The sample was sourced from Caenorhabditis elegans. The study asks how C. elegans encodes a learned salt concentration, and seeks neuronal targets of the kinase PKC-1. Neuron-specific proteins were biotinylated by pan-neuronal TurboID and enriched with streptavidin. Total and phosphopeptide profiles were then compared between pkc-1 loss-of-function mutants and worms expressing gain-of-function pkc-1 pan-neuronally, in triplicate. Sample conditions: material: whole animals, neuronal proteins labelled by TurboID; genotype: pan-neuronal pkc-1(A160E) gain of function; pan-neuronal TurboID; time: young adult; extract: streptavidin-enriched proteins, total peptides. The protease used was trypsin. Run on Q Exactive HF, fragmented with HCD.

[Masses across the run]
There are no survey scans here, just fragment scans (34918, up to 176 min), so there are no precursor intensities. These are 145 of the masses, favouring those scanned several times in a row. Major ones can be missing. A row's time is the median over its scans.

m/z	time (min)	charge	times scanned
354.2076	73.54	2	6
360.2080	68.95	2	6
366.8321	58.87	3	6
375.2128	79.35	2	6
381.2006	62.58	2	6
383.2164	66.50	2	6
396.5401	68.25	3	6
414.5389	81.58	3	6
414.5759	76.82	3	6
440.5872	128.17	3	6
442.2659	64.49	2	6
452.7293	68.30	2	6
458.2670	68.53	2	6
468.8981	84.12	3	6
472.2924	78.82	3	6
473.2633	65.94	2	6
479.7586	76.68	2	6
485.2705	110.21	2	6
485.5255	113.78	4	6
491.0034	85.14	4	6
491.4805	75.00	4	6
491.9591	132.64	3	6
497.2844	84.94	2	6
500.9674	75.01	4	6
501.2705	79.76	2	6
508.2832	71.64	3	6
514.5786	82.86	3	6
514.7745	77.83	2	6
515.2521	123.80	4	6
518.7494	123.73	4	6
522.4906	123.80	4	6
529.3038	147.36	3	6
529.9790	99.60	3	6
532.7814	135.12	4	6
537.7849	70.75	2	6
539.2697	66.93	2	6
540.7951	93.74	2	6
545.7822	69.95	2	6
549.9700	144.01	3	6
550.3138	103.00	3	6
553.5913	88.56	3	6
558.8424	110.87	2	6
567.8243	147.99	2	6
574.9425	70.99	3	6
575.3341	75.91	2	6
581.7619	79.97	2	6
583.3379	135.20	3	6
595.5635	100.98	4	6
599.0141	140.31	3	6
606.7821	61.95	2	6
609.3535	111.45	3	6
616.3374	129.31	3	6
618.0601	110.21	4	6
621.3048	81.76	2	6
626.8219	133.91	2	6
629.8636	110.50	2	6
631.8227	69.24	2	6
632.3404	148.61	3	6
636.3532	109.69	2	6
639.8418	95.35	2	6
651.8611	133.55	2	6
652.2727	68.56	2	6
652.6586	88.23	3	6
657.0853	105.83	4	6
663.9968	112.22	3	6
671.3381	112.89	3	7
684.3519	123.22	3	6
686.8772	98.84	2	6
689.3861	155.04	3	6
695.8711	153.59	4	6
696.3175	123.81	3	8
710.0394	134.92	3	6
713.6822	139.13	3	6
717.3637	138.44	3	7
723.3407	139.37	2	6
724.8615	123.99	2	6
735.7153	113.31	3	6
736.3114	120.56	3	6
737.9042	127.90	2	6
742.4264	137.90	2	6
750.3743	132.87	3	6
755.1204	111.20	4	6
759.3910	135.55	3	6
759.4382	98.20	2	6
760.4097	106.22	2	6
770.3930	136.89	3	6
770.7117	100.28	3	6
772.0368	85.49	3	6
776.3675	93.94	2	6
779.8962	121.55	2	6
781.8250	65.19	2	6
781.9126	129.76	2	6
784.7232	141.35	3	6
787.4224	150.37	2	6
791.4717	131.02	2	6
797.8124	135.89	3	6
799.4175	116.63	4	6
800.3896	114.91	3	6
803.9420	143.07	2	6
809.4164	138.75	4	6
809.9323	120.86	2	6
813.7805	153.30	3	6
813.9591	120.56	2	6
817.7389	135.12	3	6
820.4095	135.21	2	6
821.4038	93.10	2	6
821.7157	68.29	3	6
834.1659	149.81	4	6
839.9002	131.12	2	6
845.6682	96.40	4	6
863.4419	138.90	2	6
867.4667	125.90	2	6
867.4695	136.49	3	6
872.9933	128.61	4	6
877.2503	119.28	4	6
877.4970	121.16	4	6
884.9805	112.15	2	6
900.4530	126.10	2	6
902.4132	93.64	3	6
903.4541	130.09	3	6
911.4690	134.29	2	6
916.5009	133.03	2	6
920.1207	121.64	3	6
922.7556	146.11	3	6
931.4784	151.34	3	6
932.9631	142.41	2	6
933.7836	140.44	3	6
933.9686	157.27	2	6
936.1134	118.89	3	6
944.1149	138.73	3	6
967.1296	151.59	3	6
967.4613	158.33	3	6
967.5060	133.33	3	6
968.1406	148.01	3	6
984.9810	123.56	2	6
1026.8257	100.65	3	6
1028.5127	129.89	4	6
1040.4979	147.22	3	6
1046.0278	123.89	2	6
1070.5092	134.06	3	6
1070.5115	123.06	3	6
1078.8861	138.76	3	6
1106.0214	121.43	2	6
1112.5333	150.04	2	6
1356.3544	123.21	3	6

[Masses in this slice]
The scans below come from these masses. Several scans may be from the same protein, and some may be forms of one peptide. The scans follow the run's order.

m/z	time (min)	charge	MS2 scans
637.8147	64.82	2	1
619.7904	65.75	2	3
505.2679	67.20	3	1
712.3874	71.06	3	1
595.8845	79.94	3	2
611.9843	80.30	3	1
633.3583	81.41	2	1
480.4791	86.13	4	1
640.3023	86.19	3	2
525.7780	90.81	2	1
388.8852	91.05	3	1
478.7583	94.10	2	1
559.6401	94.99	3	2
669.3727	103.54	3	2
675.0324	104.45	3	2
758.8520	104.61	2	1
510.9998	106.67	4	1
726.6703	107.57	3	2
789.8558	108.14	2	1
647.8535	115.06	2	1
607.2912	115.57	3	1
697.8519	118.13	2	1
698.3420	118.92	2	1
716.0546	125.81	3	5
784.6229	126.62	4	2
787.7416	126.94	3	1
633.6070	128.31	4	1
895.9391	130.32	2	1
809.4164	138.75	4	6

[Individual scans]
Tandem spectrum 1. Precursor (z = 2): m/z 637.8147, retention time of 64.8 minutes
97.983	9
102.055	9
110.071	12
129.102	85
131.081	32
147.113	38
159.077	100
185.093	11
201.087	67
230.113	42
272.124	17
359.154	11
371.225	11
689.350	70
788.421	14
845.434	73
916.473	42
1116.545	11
Peptide: SAAEAGVGEDQIK
Confidence: firm, 99%
Lower-ranked matches: -
Source protein: Spectrin alpha chain (spc-1, Q21408)
Ions assigned:
  159.077 b2
  129.102 y1-H2O
  845.434 y8
  689.350 y6
  201.087 internal AE
  916.473 y9
  230.113 b3
  147.113 y1
  131.081 a2
  272.124 internal AAE
  788.421 y7
  359.154 b4
  371.225 y3-NH3
  1116.545 y11
  102.055 E immonium

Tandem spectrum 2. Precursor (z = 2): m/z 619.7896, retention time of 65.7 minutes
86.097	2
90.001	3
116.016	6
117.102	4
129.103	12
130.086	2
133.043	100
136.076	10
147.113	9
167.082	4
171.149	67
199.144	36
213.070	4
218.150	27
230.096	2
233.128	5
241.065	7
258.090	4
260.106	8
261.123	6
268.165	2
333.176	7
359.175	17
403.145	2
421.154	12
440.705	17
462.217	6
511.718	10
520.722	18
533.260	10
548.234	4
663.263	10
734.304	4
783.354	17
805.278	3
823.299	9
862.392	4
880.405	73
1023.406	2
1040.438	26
Peptide: VVC(cam)PYSAEDAK
Confidence: firm, 99%
Lower-ranked matches: -
Source protein: Pyruvate dehydrogenase E1 component subunit beta, mitochondrial (pdhb-1, O44451)
Ions assigned:
  133.043 C(cam) immonium
  880.405 y8
  171.149 a2
  199.144 b2
  218.150 y2
  1040.438 y9
  520.722 y9 2+
  359.175 b3
  440.705 y8 2+
  783.354 y7
  129.103 y1-H2O
  421.154 internal C(cam)PY
  136.076 Y immonium
  533.260 y5
  663.263 internal PYSAED
  511.718 y9-H2O 2+
  147.113 y1
  260.106 internal VC(cam)
  333.176 y3
  462.217 y4
  261.123 internal PY
  233.128 internal PY-CO
  548.234 internal PYSAE
  862.392 y8-H2O
  258.090 internal C(cam)P
  230.096 internal C(cam)P-CO
  130.086 y1-NH3
  1023.406 y9-NH3
  403.145 internal SAED

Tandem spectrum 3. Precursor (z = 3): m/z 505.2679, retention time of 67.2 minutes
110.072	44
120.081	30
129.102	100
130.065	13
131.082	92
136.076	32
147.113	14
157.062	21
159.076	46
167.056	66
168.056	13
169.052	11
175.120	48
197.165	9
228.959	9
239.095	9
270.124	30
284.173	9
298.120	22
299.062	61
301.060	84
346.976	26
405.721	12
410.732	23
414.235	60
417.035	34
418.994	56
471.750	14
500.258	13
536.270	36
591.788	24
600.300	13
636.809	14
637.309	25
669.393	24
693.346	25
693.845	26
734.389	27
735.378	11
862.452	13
Peptide: KLGESHQGNQLFR
Confidence: firm, 99%
Lower-ranked matches: -
Source protein: Spectrin alpha chain (spc-1, Q21408)
Ions assigned:
  175.120 y1
  110.072 H immonium
  120.081 F immonium
  734.389 y6
  693.845 y12 2+ M+1
  693.346 y12 2+
  636.809 y11 2+
  862.452 y7
  500.258 y8 2+

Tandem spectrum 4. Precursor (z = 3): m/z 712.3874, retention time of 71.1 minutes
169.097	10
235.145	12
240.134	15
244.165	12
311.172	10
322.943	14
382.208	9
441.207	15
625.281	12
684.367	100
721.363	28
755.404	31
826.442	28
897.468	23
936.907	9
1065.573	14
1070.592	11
Peptide: VKLSSVPSGGSAPAAAAPSGGAAPK
Confidence: good, 90%
Lower-ranked matches: -
Source protein: Large ribosomal subunit protein P2 (rplp-2.1, O01504)
Ions assigned:
  684.367 y8
  755.404 y9
  826.442 y10
  897.468 y11
  240.134 internal APA
  441.207 internal PSGGAA
  1065.573 y13
  244.165 y2
  1070.592 b12
  169.097 internal AP
  311.172 internal APAA
  382.208 internal PAAAA

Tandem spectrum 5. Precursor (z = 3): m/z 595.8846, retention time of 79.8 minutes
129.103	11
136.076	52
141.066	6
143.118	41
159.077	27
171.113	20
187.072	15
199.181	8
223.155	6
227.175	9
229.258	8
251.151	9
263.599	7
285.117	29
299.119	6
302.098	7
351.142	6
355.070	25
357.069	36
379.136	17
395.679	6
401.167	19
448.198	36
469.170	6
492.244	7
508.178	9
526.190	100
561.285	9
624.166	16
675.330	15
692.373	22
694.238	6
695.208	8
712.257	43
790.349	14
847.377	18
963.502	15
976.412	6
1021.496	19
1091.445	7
Peptide: none found

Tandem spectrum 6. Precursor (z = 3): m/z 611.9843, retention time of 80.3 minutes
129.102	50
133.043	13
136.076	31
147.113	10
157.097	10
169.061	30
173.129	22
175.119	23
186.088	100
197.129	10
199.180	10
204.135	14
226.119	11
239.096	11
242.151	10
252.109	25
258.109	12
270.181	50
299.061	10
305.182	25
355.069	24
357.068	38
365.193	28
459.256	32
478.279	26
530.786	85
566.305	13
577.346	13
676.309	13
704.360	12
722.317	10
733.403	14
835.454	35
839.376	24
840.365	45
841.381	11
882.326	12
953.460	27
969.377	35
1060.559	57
Peptide: GQIQEFAPQGPHQLQR
Confidence: good, 90%
Lower-ranked matches: -
Source protein: CCR4-NOT transcription complex subunit let-711 (let-711, Q20937)
Ions assigned:
  186.088 b2
  530.786 y9 2+
  1060.559 y9
  835.454 y7
  169.061 b2-NH3
  175.119 y1
  566.305 y10 2+
  704.360 y12 2+

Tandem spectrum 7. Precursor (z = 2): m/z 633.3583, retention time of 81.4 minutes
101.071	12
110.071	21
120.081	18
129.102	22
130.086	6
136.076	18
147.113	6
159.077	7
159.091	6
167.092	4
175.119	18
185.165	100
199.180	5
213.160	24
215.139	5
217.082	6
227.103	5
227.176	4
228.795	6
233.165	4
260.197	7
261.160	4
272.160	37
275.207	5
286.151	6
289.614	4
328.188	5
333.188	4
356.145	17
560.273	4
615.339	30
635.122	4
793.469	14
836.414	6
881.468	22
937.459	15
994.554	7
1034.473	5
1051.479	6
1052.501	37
Peptide: TGLIYQISDKK
Confidence: firm, 99%
Lower-ranked matches: -
Source protein: Apyrase apy-1 (apy-1, Q19202)
Ions assigned:
  272.160 b3
  129.102 y1-H2O
  881.468 y7
  136.076 Y immonium
  101.071 Q immonium
  159.077 b2
  994.554 y8
  130.086 y1-NH3
  147.113 y1
  275.207 y2

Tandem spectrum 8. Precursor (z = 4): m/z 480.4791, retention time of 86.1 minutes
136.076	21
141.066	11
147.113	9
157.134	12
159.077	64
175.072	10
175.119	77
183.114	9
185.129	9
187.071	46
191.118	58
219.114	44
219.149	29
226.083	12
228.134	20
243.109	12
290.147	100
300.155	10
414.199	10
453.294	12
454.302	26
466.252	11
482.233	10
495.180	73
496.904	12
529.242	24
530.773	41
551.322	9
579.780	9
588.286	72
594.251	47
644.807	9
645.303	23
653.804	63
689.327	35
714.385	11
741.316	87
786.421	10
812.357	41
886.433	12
Peptide: DALNQAMDEEIKRDDR
Confidence: firm, 99%
Lower-ranked matches: -
Source protein: Pyruvate dehydrogenase E1 component subunit beta, mitochondrial (pdhb-1, O44451)
Ions assigned:
  290.147 y2
  175.119 y1
  588.286 y9 2+
  159.077 a2
  653.804 y10 2+
  187.071 b2
  530.773 y8 2+
  689.327 y11 2+
  228.134 internal LN
  157.134 internal AL-CO
  243.109 internal NQ
  466.252 y7 2+
  414.199 b4
  300.155 b3
  185.129 internal AL
  644.807 y10-H2O 2+
Probable co-eluting peptide: FAFVC(cam)C(cam)R, charge 2, m/z 480.22; its peaks: b2 219.114, y3 495.180, y4 594.251, y5 741.316, y6 812.357

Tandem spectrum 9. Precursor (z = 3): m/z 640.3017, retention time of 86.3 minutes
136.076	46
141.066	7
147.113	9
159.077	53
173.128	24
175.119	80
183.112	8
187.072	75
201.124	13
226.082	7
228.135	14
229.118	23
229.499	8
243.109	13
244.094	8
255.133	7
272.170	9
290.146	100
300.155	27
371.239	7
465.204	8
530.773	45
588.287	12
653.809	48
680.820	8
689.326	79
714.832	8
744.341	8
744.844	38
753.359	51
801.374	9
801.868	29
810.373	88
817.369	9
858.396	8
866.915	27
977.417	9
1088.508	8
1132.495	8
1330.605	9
Same neutral mass as scan 8, in a different charge state and at about the same time. Recurring here: scan 8's b2, b3, y1, y2, y8 2+, y9 2+, y10 2+ and y11 2+.
Peptide: DALNQAMDEEIKRDDR
Confidence: firm, 99%
Lower-ranked matches: -
Source protein: Pyruvate dehydrogenase E1 component subunit beta, mitochondrial (pdhb-1, O44451)
Ions assigned:
  290.146 y2
  810.373 y13 2+
  175.119 y1
  689.326 y11 2+
  187.072 b2
  159.077 a2
  753.359 y12 2+
  653.809 y10 2+
  530.773 y8 2+
  744.844 y12-NH3 2+
  801.868 y13-NH3 2+
  300.155 b3
  866.915 y14 2+
  228.135 internal LN
  243.109 internal NQ
  588.287 y9 2+
  801.374 y13-H2O 2+
  744.341 b7

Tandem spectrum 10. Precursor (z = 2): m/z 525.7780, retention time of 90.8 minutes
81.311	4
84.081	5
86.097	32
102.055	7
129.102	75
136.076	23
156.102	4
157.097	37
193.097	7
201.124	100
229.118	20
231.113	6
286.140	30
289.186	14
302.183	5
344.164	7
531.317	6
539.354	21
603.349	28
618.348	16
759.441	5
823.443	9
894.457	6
Peptide: GVEFSLEAAK
Confidence: firm, 99%
Lower-ranked matches: -
Source protein: Pyruvate dehydrogenase E1 component subunit beta, mitochondrial (pdhb-1, O44451)
Ions assigned:
  201.124 y2-NH3
  129.102 a2
  157.097 b2
  86.097 L/I immonium
  286.140 b3
  229.118 internal VE
  618.348 y6
  289.186 y3
  102.055 E immonium
  894.457 y8
  531.317 y5
  84.081 K-NH3 immonium

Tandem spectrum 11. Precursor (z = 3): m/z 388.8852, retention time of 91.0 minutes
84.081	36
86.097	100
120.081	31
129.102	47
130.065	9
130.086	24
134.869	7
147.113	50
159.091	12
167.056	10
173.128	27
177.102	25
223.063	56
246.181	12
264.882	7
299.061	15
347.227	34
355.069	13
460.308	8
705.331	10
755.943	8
Peptide: GFKGEWITVK
Confidence: good, 90%
Lower-ranked matches: -
Source protein: Apyrase apy-1 (apy-1, Q19202)
Ions assigned:
  86.097 L/I immonium
  147.113 y1
  129.102 y1-H2O
  84.081 K-NH3 immonium
  347.227 y3
  120.081 F immonium
  177.102 a2
  130.086 y1-NH3
  159.091 W immonium
  246.181 y2
  705.331 b6
  460.308 y4

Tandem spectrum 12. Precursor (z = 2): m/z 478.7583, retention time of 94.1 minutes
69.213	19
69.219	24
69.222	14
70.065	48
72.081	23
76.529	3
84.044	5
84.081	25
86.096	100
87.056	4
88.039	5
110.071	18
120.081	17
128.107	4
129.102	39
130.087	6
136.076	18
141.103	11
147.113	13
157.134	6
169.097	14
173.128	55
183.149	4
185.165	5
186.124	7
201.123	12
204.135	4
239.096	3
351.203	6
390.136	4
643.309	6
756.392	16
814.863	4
Peptide: SIIYEFGK
Confidence: firm, 99%
Lower-ranked matches: -
Source protein: RNA polymerase II-associated protein 1 N-terminal domain-containing protein (CELE_F56B3.4, H2L086)
Ions assigned:
  86.096 L/I immonium
  173.128 a2
  129.102 y1-H2O
  84.081 K-NH3 immonium
  136.076 Y immonium
  120.081 F immonium
  756.392 y6
  147.113 y1
  201.123 b2
  186.124 y2-H2O
  643.309 y5
  130.087 y1-NH3
  351.203 y3
  84.044 E-H2O immonium
  204.135 y2

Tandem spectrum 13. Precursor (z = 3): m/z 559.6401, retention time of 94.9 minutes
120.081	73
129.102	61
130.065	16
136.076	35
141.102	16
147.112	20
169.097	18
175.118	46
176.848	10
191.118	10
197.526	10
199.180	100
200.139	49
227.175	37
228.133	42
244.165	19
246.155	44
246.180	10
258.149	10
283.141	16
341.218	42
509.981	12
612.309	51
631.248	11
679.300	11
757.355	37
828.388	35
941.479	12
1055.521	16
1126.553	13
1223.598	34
Peptide: IINLPANLANETTHR
Confidence: firm, 99%
Lower-ranked matches: -
Source protein: ABC transporter, class E (abce-1, Q9U2K8)
Ions assigned:
  199.180 a2
  612.309 y11 2+
  200.139 internal IN-CO
  175.118 y1
  228.133 internal IN
  341.218 b3
  227.175 b2
  757.355 y6
  828.388 y7
  1223.598 y11
  169.097 internal PA
  283.141 internal PAN
  141.102 internal PA-CO
  1055.521 y9
  1126.553 y10
  941.479 y8

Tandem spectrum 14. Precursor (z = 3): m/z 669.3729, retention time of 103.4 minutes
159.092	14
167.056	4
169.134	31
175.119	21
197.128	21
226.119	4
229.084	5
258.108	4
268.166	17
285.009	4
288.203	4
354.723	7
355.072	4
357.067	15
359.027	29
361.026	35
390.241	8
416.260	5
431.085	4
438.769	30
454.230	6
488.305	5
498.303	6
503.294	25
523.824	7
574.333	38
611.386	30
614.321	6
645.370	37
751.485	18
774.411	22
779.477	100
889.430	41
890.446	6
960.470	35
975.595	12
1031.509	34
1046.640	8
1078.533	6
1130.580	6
Peptide: LRDILPAPVAADEAASQIR
Confidence: firm, 99%
Lower-ranked matches: -
Source protein: Uncharacterized protein T27F2.1 (T27F2.1, Q22836)
Ions assigned:
  779.477 b7
  889.430 y8
  574.333 y5
  645.370 y6
  960.470 y9
  1031.509 y10
  169.134 internal PV-CO
  611.386 b5
  438.769 b8 2+
  503.294 y4
  774.411 y7
  175.119 y1
  197.128 internal PV
  751.485 a7
  268.166 internal APV
  975.595 b9
  390.241 b7 2+
  1046.640 b10
  523.824 b10 2+
  354.723 b6 2+
  454.230 internal PVAAD
  1130.580 y11
  614.321 y12 2+
  498.303 b4
  488.305 b9 2+
  416.260 y3
  288.203 y2
  258.108 internal AAD

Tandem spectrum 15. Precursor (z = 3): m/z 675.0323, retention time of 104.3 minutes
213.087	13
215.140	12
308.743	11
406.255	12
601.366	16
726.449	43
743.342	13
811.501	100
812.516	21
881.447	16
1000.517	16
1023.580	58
Peptide: LRPETSAGSTPDPILELAR
Confidence: tentative, 60%
Lower-ranked matches: anything else (tentative, 40%)
Source protein: RNA polymerase II-associated protein 1 N-terminal domain-containing protein (CELE_F56B3.4, H2L086), if the peptide is right
Ions assigned:
  811.501 y7
  1023.580 y9
  881.447 b9-H2O
  601.366 y5
  213.087 internal PD
  406.255 y7 2+

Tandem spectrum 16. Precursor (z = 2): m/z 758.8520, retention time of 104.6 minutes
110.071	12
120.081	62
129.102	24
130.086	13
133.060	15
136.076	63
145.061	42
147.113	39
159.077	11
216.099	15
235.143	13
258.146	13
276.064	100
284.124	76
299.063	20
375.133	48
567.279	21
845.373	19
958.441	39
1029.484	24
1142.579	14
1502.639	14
Peptide: DC(cam)VLALYDYQEK
Confidence: firm, 99%
Lower-ranked matches: -
Source protein: Spectrin alpha chain (spc-1, Q21408)
Ions assigned:
  276.064 b2
  136.076 Y immonium
  375.133 b3
  958.441 y7
  147.113 y1
  129.102 y1-H2O
  1029.484 y8
  567.279 y4
  845.373 y6
  1142.579 y9
  258.146 y2-H2O
  130.086 y1-NH3

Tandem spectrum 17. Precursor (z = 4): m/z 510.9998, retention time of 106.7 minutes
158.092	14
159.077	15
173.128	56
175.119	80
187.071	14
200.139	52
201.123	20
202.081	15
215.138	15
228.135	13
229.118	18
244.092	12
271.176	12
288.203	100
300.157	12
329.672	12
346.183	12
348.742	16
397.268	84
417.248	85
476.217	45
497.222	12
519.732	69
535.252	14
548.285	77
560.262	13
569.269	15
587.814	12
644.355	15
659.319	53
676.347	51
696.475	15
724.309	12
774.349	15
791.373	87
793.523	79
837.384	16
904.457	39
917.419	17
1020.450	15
Peptide: KHDNDNLNSVIDQMELR
Confidence: firm, 99%
Lower-ranked matches: -
Source protein: ABC transporter, class E (abce-1, Q9U2K8)
Ions assigned:
  288.203 y2
  791.373 y6
  417.248 y3
  175.119 y1
  548.285 y4
  519.732 b9 2+
  659.319 y5-NH3
  200.139 internal NL-CO
  676.347 y5
  476.217 b8 2+
  904.457 y7
  201.123 internal ID-CO
  229.118 internal ID
  837.384 b7
  202.081 internal NS
  774.349 y6-NH3
  569.269 b10 2+
  1020.450 b9-H2O
  158.092 y1-NH3
  560.262 b10-H2O 2+
  228.135 internal NL
  329.672 y5-H2O 2+
  244.092 internal DQ
  271.176 y2-NH3

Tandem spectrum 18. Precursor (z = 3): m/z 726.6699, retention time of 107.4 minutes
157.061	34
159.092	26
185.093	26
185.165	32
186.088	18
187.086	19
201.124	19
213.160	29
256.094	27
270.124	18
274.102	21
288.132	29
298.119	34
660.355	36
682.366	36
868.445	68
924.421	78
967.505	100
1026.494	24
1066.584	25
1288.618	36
Peptide: EWTTTDGVYVNDHPMWVK
Confidence: tentative, 60%
Lower-ranked matches: anything else (tentative, 40%)
Source protein: Apyrase apy-1 (apy-1, Q19202), if the peptide is right
Ions assigned:
  660.355 y5
  1288.618 y10
  298.119 b2-H2O
  288.132 a2
  256.094 internal TDG-H2O
  159.092 W immonium
  1026.494 y8
  274.102 internal TDG

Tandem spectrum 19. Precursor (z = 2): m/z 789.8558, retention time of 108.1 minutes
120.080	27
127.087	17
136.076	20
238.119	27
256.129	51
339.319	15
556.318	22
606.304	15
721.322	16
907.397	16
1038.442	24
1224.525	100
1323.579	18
Peptide: GPTVGEMWDC(cam)ASLR
Confidence: good, 90%
Lower-ranked matches: -
Source protein: Domain of unknown function DB domain-containing protein (dao-2, Q86LS4)
Ions assigned:
  1224.525 y10
  256.129 b3
  238.119 b3-H2O
  1038.442 y8
  1323.579 y11
  127.087 a2
  721.322 y6
  907.397 y7
  606.304 y5

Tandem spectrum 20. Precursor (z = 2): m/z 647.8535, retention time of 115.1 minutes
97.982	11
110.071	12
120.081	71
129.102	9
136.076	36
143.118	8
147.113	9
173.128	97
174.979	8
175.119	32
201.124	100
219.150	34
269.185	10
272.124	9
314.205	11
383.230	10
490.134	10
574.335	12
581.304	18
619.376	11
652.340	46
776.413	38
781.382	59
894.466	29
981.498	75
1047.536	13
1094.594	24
Peptide: SLLSLEATSFAR
Confidence: firm, 99%
Lower-ranked matches: -
Source protein: Exocyst complex component 3 (sec-6, Q19262)
Ions assigned:
  201.124 b2
  173.128 a2
  981.498 y9
  120.081 F immonium
  781.382 y7
  652.340 y6
  175.119 y1
  894.466 y8
  581.304 y5
  314.205 b3
  383.230 b4-H2O

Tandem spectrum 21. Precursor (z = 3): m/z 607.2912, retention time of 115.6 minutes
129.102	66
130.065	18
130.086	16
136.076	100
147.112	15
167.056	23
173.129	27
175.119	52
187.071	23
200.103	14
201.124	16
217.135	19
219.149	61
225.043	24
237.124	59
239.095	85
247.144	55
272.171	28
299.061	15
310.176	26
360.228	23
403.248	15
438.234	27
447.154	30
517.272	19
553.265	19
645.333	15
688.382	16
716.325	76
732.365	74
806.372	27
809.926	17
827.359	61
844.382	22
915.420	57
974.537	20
Peptide: VFLMGEEVAQYDGAYK
Confidence: firm, 99%
Lower-ranked matches: -
Source protein: Pyruvate dehydrogenase E1 component subunit beta, mitochondrial (pdhb-1, O44451)
Ions assigned:
  136.076 Y immonium
  716.325 y6
  129.102 y1-H2O
  827.359 y7-NH3
  219.149 a2
  915.420 y8
  247.144 b2
  447.154 internal MGEE
  438.234 y4
  806.372 b7
  310.176 y2
  360.228 b3
  187.071 internal GE
  844.382 y7
  553.265 y5
  130.086 y1-NH3
  147.112 y1
  200.103 internal AQ

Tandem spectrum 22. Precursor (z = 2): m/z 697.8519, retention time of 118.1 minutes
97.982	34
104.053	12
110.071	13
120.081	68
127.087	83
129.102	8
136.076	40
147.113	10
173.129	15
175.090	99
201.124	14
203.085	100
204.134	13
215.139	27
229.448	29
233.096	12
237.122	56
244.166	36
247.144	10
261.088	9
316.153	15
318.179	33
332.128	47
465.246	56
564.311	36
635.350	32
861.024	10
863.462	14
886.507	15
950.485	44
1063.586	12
Peptide: AMELSDLAVFNGK
Confidence: firm, 99%
Lower-ranked matches: -
Source protein: Apyrase apy-1 (apy-1, Q19202)
Ions assigned:
  203.085 b2
  175.090 a2
  120.081 F immonium
  465.246 y4
  332.128 b3
  950.485 y9
  564.311 y5
  318.179 y3
  635.350 y6
  173.129 internal LS-CO
  863.462 y8
  201.124 internal LS
  204.134 y2
  1063.586 y10
  233.096 internal ME-CO
  104.053 M immonium
  147.113 y1
  247.144 internal VF
  261.088 internal ME
  129.102 y1-H2O

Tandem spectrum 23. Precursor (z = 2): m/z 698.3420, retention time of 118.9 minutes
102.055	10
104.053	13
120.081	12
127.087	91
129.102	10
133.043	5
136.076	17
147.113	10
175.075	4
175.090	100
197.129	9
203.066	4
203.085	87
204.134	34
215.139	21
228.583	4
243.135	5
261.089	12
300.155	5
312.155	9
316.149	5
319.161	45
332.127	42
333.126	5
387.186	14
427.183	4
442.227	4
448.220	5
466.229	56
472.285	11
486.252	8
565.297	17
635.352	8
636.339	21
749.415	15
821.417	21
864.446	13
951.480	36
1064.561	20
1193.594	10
Relative to scan 22, this peptide measures about 0.98 Da heavier. Recurring here: that scan's b2, b3, y1 and y2. Shifted by that mass: scan 22's y3 to 319.161, y4 to 466.229, y5 to 565.297, y6 to 636.339, y8 to 864.446.
Peptide: AMELSDLAVFN(deam)GK
Confidence: firm, 99%
Lower-ranked matches: -
Source protein: Apyrase apy-1 (apy-1, Q19202)
Ions assigned:
  175.090 a2
  203.085 b2
  466.229 y4
  319.161 y3
  332.127 b3
  951.480 y9
  204.134 y2
  636.339 y6
  215.139 internal EL-CO
  1064.561 y10
  565.297 y5
  749.415 y7
  387.186 internal SDLA
  864.446 y8
  104.053 M immonium
  261.089 internal ME
  120.081 F immonium
  102.055 E immonium
  1193.594 y11
  129.102 y1-H2O
  147.113 y1
  300.155 internal DLA
  243.135 internal EL
  316.149 internal LSD
  448.220 y4-H2O
  203.066 internal SD

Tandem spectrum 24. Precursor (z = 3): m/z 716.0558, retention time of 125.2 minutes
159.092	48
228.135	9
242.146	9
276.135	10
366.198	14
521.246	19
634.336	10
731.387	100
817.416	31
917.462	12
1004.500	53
Peptide: FQKPTVIQSISWPIAMSGR
Confidence: good, 90%
Lower-ranked matches: -
Source protein: RNA helicase (ddx-17, Q9XUW5)
Ions assigned:
  731.387 y7
  1004.500 y9
  159.092 W immonium
  521.246 y5
  366.198 y7 2+
  917.462 y8
  276.135 b2
  634.336 y6

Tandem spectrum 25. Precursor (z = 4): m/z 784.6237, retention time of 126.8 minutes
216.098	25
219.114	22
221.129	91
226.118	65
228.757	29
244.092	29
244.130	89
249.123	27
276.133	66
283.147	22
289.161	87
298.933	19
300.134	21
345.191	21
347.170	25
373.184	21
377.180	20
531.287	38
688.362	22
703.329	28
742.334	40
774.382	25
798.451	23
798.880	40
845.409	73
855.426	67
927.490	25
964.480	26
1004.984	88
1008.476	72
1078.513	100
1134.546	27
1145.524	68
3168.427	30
Peptide: AATFQAFDQFGNQLLNSHHYAAGDIENR
Confidence: good, 90%
Lower-ranked matches: -
Source protein: Spectrin alpha chain (spc-1, Q21408)
Ions assigned:
  1078.513 y19 2+
  221.129 internal TF-CO
  244.130 b3
  1004.984 y18 2+
  289.161 y2
  845.409 y8
  1008.476 y9
  1145.524 y10
  855.426 y15 2+
  276.133 internal FQ
  226.118 b3-H2O
  798.880 y14 2+
  742.334 y13 2+
  531.287 y4
  244.092 internal DQ
  703.329 y6
  249.123 internal TF
  216.098 internal DQ-CO
  774.382 y7
  347.170 internal FQA
  219.114 internal AF
  373.184 b4-H2O
  377.180 internal TFQ

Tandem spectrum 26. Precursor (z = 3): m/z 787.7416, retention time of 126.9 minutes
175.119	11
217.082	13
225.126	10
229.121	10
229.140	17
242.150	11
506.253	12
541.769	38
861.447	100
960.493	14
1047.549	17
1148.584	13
Peptide: LQEMNQIATALTSVGQTETAVR
Confidence: good, 90%
Lower-ranked matches: -
Source protein: Spectrin alpha chain (spc-1, Q21408)
Ions assigned:
  861.447 y8
  1047.549 y10
  960.493 y9
  1148.584 y11
  242.150 b2
  175.119 y1
  225.126 b2-NH3

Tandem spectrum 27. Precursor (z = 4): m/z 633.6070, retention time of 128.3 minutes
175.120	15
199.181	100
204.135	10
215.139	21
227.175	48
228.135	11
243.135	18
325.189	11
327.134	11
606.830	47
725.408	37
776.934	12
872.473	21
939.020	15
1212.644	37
Peptide: LLIEADPNIINLPDKFGATALHR
Confidence: good, 90%
Lower-ranked matches: -
Source protein: 26S proteasome non-ATPase regulatory subunit 10 (CELE_F40G9.17, C0Z1Y9)
Ions assigned:
  199.181 a2
  227.175 b2
  606.830 y11 2+
  725.408 y7
  1212.644 y11
  215.139 internal IE-CO
  872.473 y8
  243.135 internal IE
  939.020 y17 2+
  175.120 y1
  776.934 y14 2+
  325.189 internal PNI
  228.135 internal NI

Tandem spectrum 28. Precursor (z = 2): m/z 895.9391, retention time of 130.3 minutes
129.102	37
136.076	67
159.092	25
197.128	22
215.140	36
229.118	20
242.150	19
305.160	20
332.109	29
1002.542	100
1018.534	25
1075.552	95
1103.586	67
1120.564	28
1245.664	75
Peptide: TDDLGWTPLMIASSAGR
Confidence: tentative, 60%
Lower-ranked matches: anything else (tentative, 40%)
Source protein: 26S proteasome non-ATPase regulatory subunit 10 (CELE_F40G9.17, C0Z1Y9), if the peptide is right
Ions assigned:
  1002.542 y10
  1103.586 y11
  332.109 b3
  159.092 W immonium

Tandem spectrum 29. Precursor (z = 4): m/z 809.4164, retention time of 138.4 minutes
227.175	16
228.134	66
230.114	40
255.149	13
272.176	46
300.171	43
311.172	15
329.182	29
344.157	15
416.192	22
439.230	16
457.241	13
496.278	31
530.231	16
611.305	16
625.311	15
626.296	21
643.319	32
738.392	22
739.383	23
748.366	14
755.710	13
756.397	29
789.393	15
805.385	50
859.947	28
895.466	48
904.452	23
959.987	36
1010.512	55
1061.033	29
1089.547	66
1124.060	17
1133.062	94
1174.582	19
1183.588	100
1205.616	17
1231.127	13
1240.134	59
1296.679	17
Peptide: no reliable match

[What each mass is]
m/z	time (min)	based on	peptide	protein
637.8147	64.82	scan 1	SAAEAGVGEDQIK	spc-1
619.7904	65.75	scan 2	VVC(cam)PYSAEDAK	pdhb-1
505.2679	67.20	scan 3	KLGESHQGNQLFR	spc-1
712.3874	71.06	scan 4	VKLSSVPSGGSAPAAAAPSGGAAPK	rplp-2.1
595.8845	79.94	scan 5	unassigned	-
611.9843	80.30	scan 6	GQIQEFAPQGPHQLQR	let-711
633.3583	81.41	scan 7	TGLIYQISDKK	apy-1
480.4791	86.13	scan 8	DALNQAMDEEIKRDDR	pdhb-1
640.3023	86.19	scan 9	DALNQAMDEEIKRDDR	pdhb-1
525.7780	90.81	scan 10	GVEFSLEAAK	pdhb-1
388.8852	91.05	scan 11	GFKGEWITVK	apy-1
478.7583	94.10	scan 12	SIIYEFGK	RNA polymerase II-associated protein 1 N-terminal domain-containing protein (H2L086)
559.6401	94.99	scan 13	IINLPANLANETTHR	abce-1
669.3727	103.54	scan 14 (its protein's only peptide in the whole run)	LRDILPAPVAADEAASQIR	T27F2.1 (rests on one peptide)
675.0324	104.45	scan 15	LRPETSAGSTPDPILELAR (uncertain)	RNA polymerase II-associated protein 1 N-terminal domain-containing protein (H2L086), if the peptide is right
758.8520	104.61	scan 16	DC(cam)VLALYDYQEK	spc-1
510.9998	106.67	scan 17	KHDNDNLNSVIDQMELR	abce-1
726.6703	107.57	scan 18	EWTTTDGVYVNDHPMWVK (uncertain)	apy-1, if the peptide is right
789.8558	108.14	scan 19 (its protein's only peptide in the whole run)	GPTVGEMWDC(cam)ASLR	dao-2 (rests on one peptide)
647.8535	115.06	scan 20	SLLSLEATSFAR	sec-6
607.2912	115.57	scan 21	VFLMGEEVAQYDGAYK	pdhb-1
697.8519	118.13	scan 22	AMELSDLAVFNGK	apy-1
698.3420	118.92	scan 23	AMELSDLAVFN(deam)GK	apy-1
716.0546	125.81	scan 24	FQKPTVIQSISWPIAMSGR	ddx-17
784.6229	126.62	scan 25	AATFQAFDQFGNQLLNSHHYAAGDIENR	spc-1
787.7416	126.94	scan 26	LQEMNQIATALTSVGQTETAVR	spc-1
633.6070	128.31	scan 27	LLIEADPNIINLPDKFGATALHR	26S proteasome non-ATPase regulatory subunit 10 (C0Z1Y9)
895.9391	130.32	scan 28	TDDLGWTPLMIASSAGR (uncertain)	26S proteasome non-ATPase regulatory subunit 10 (C0Z1Y9), if the peptide is right
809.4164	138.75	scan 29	unassigned	-

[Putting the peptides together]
- Scans 1, 3, 16, 25 and 26: 5 peptides of Spectrin alpha chain (spc-1, Q21408). These scans cover residues 796-808, 986-997, 1146-1167, 1356-1383 and 1795-1807 of its 2432 residues.
- Scans 2, 8, 9, 10 and 21: 4 peptides of Pyruvate dehydrogenase E1 component subunit beta, mitochondrial (pdhb-1, O44451). These scans cover residues 29-60, 166-176 and 237-246 of its 352 residues.
- Scans 7, 11, 22 and 23: 3 peptides of Apyrase apy-1 (apy-1, Q19202). These scans cover residues 115-127, 135-145 and 162-171 of its 355 residues. Scan 18 may belong here too.
- Scans 13 and 17: 2 peptides of ABC transporter, class E (abce-1, Q9U2K8). These scans cover residues 83-97 and 202-218 of its 610 residues.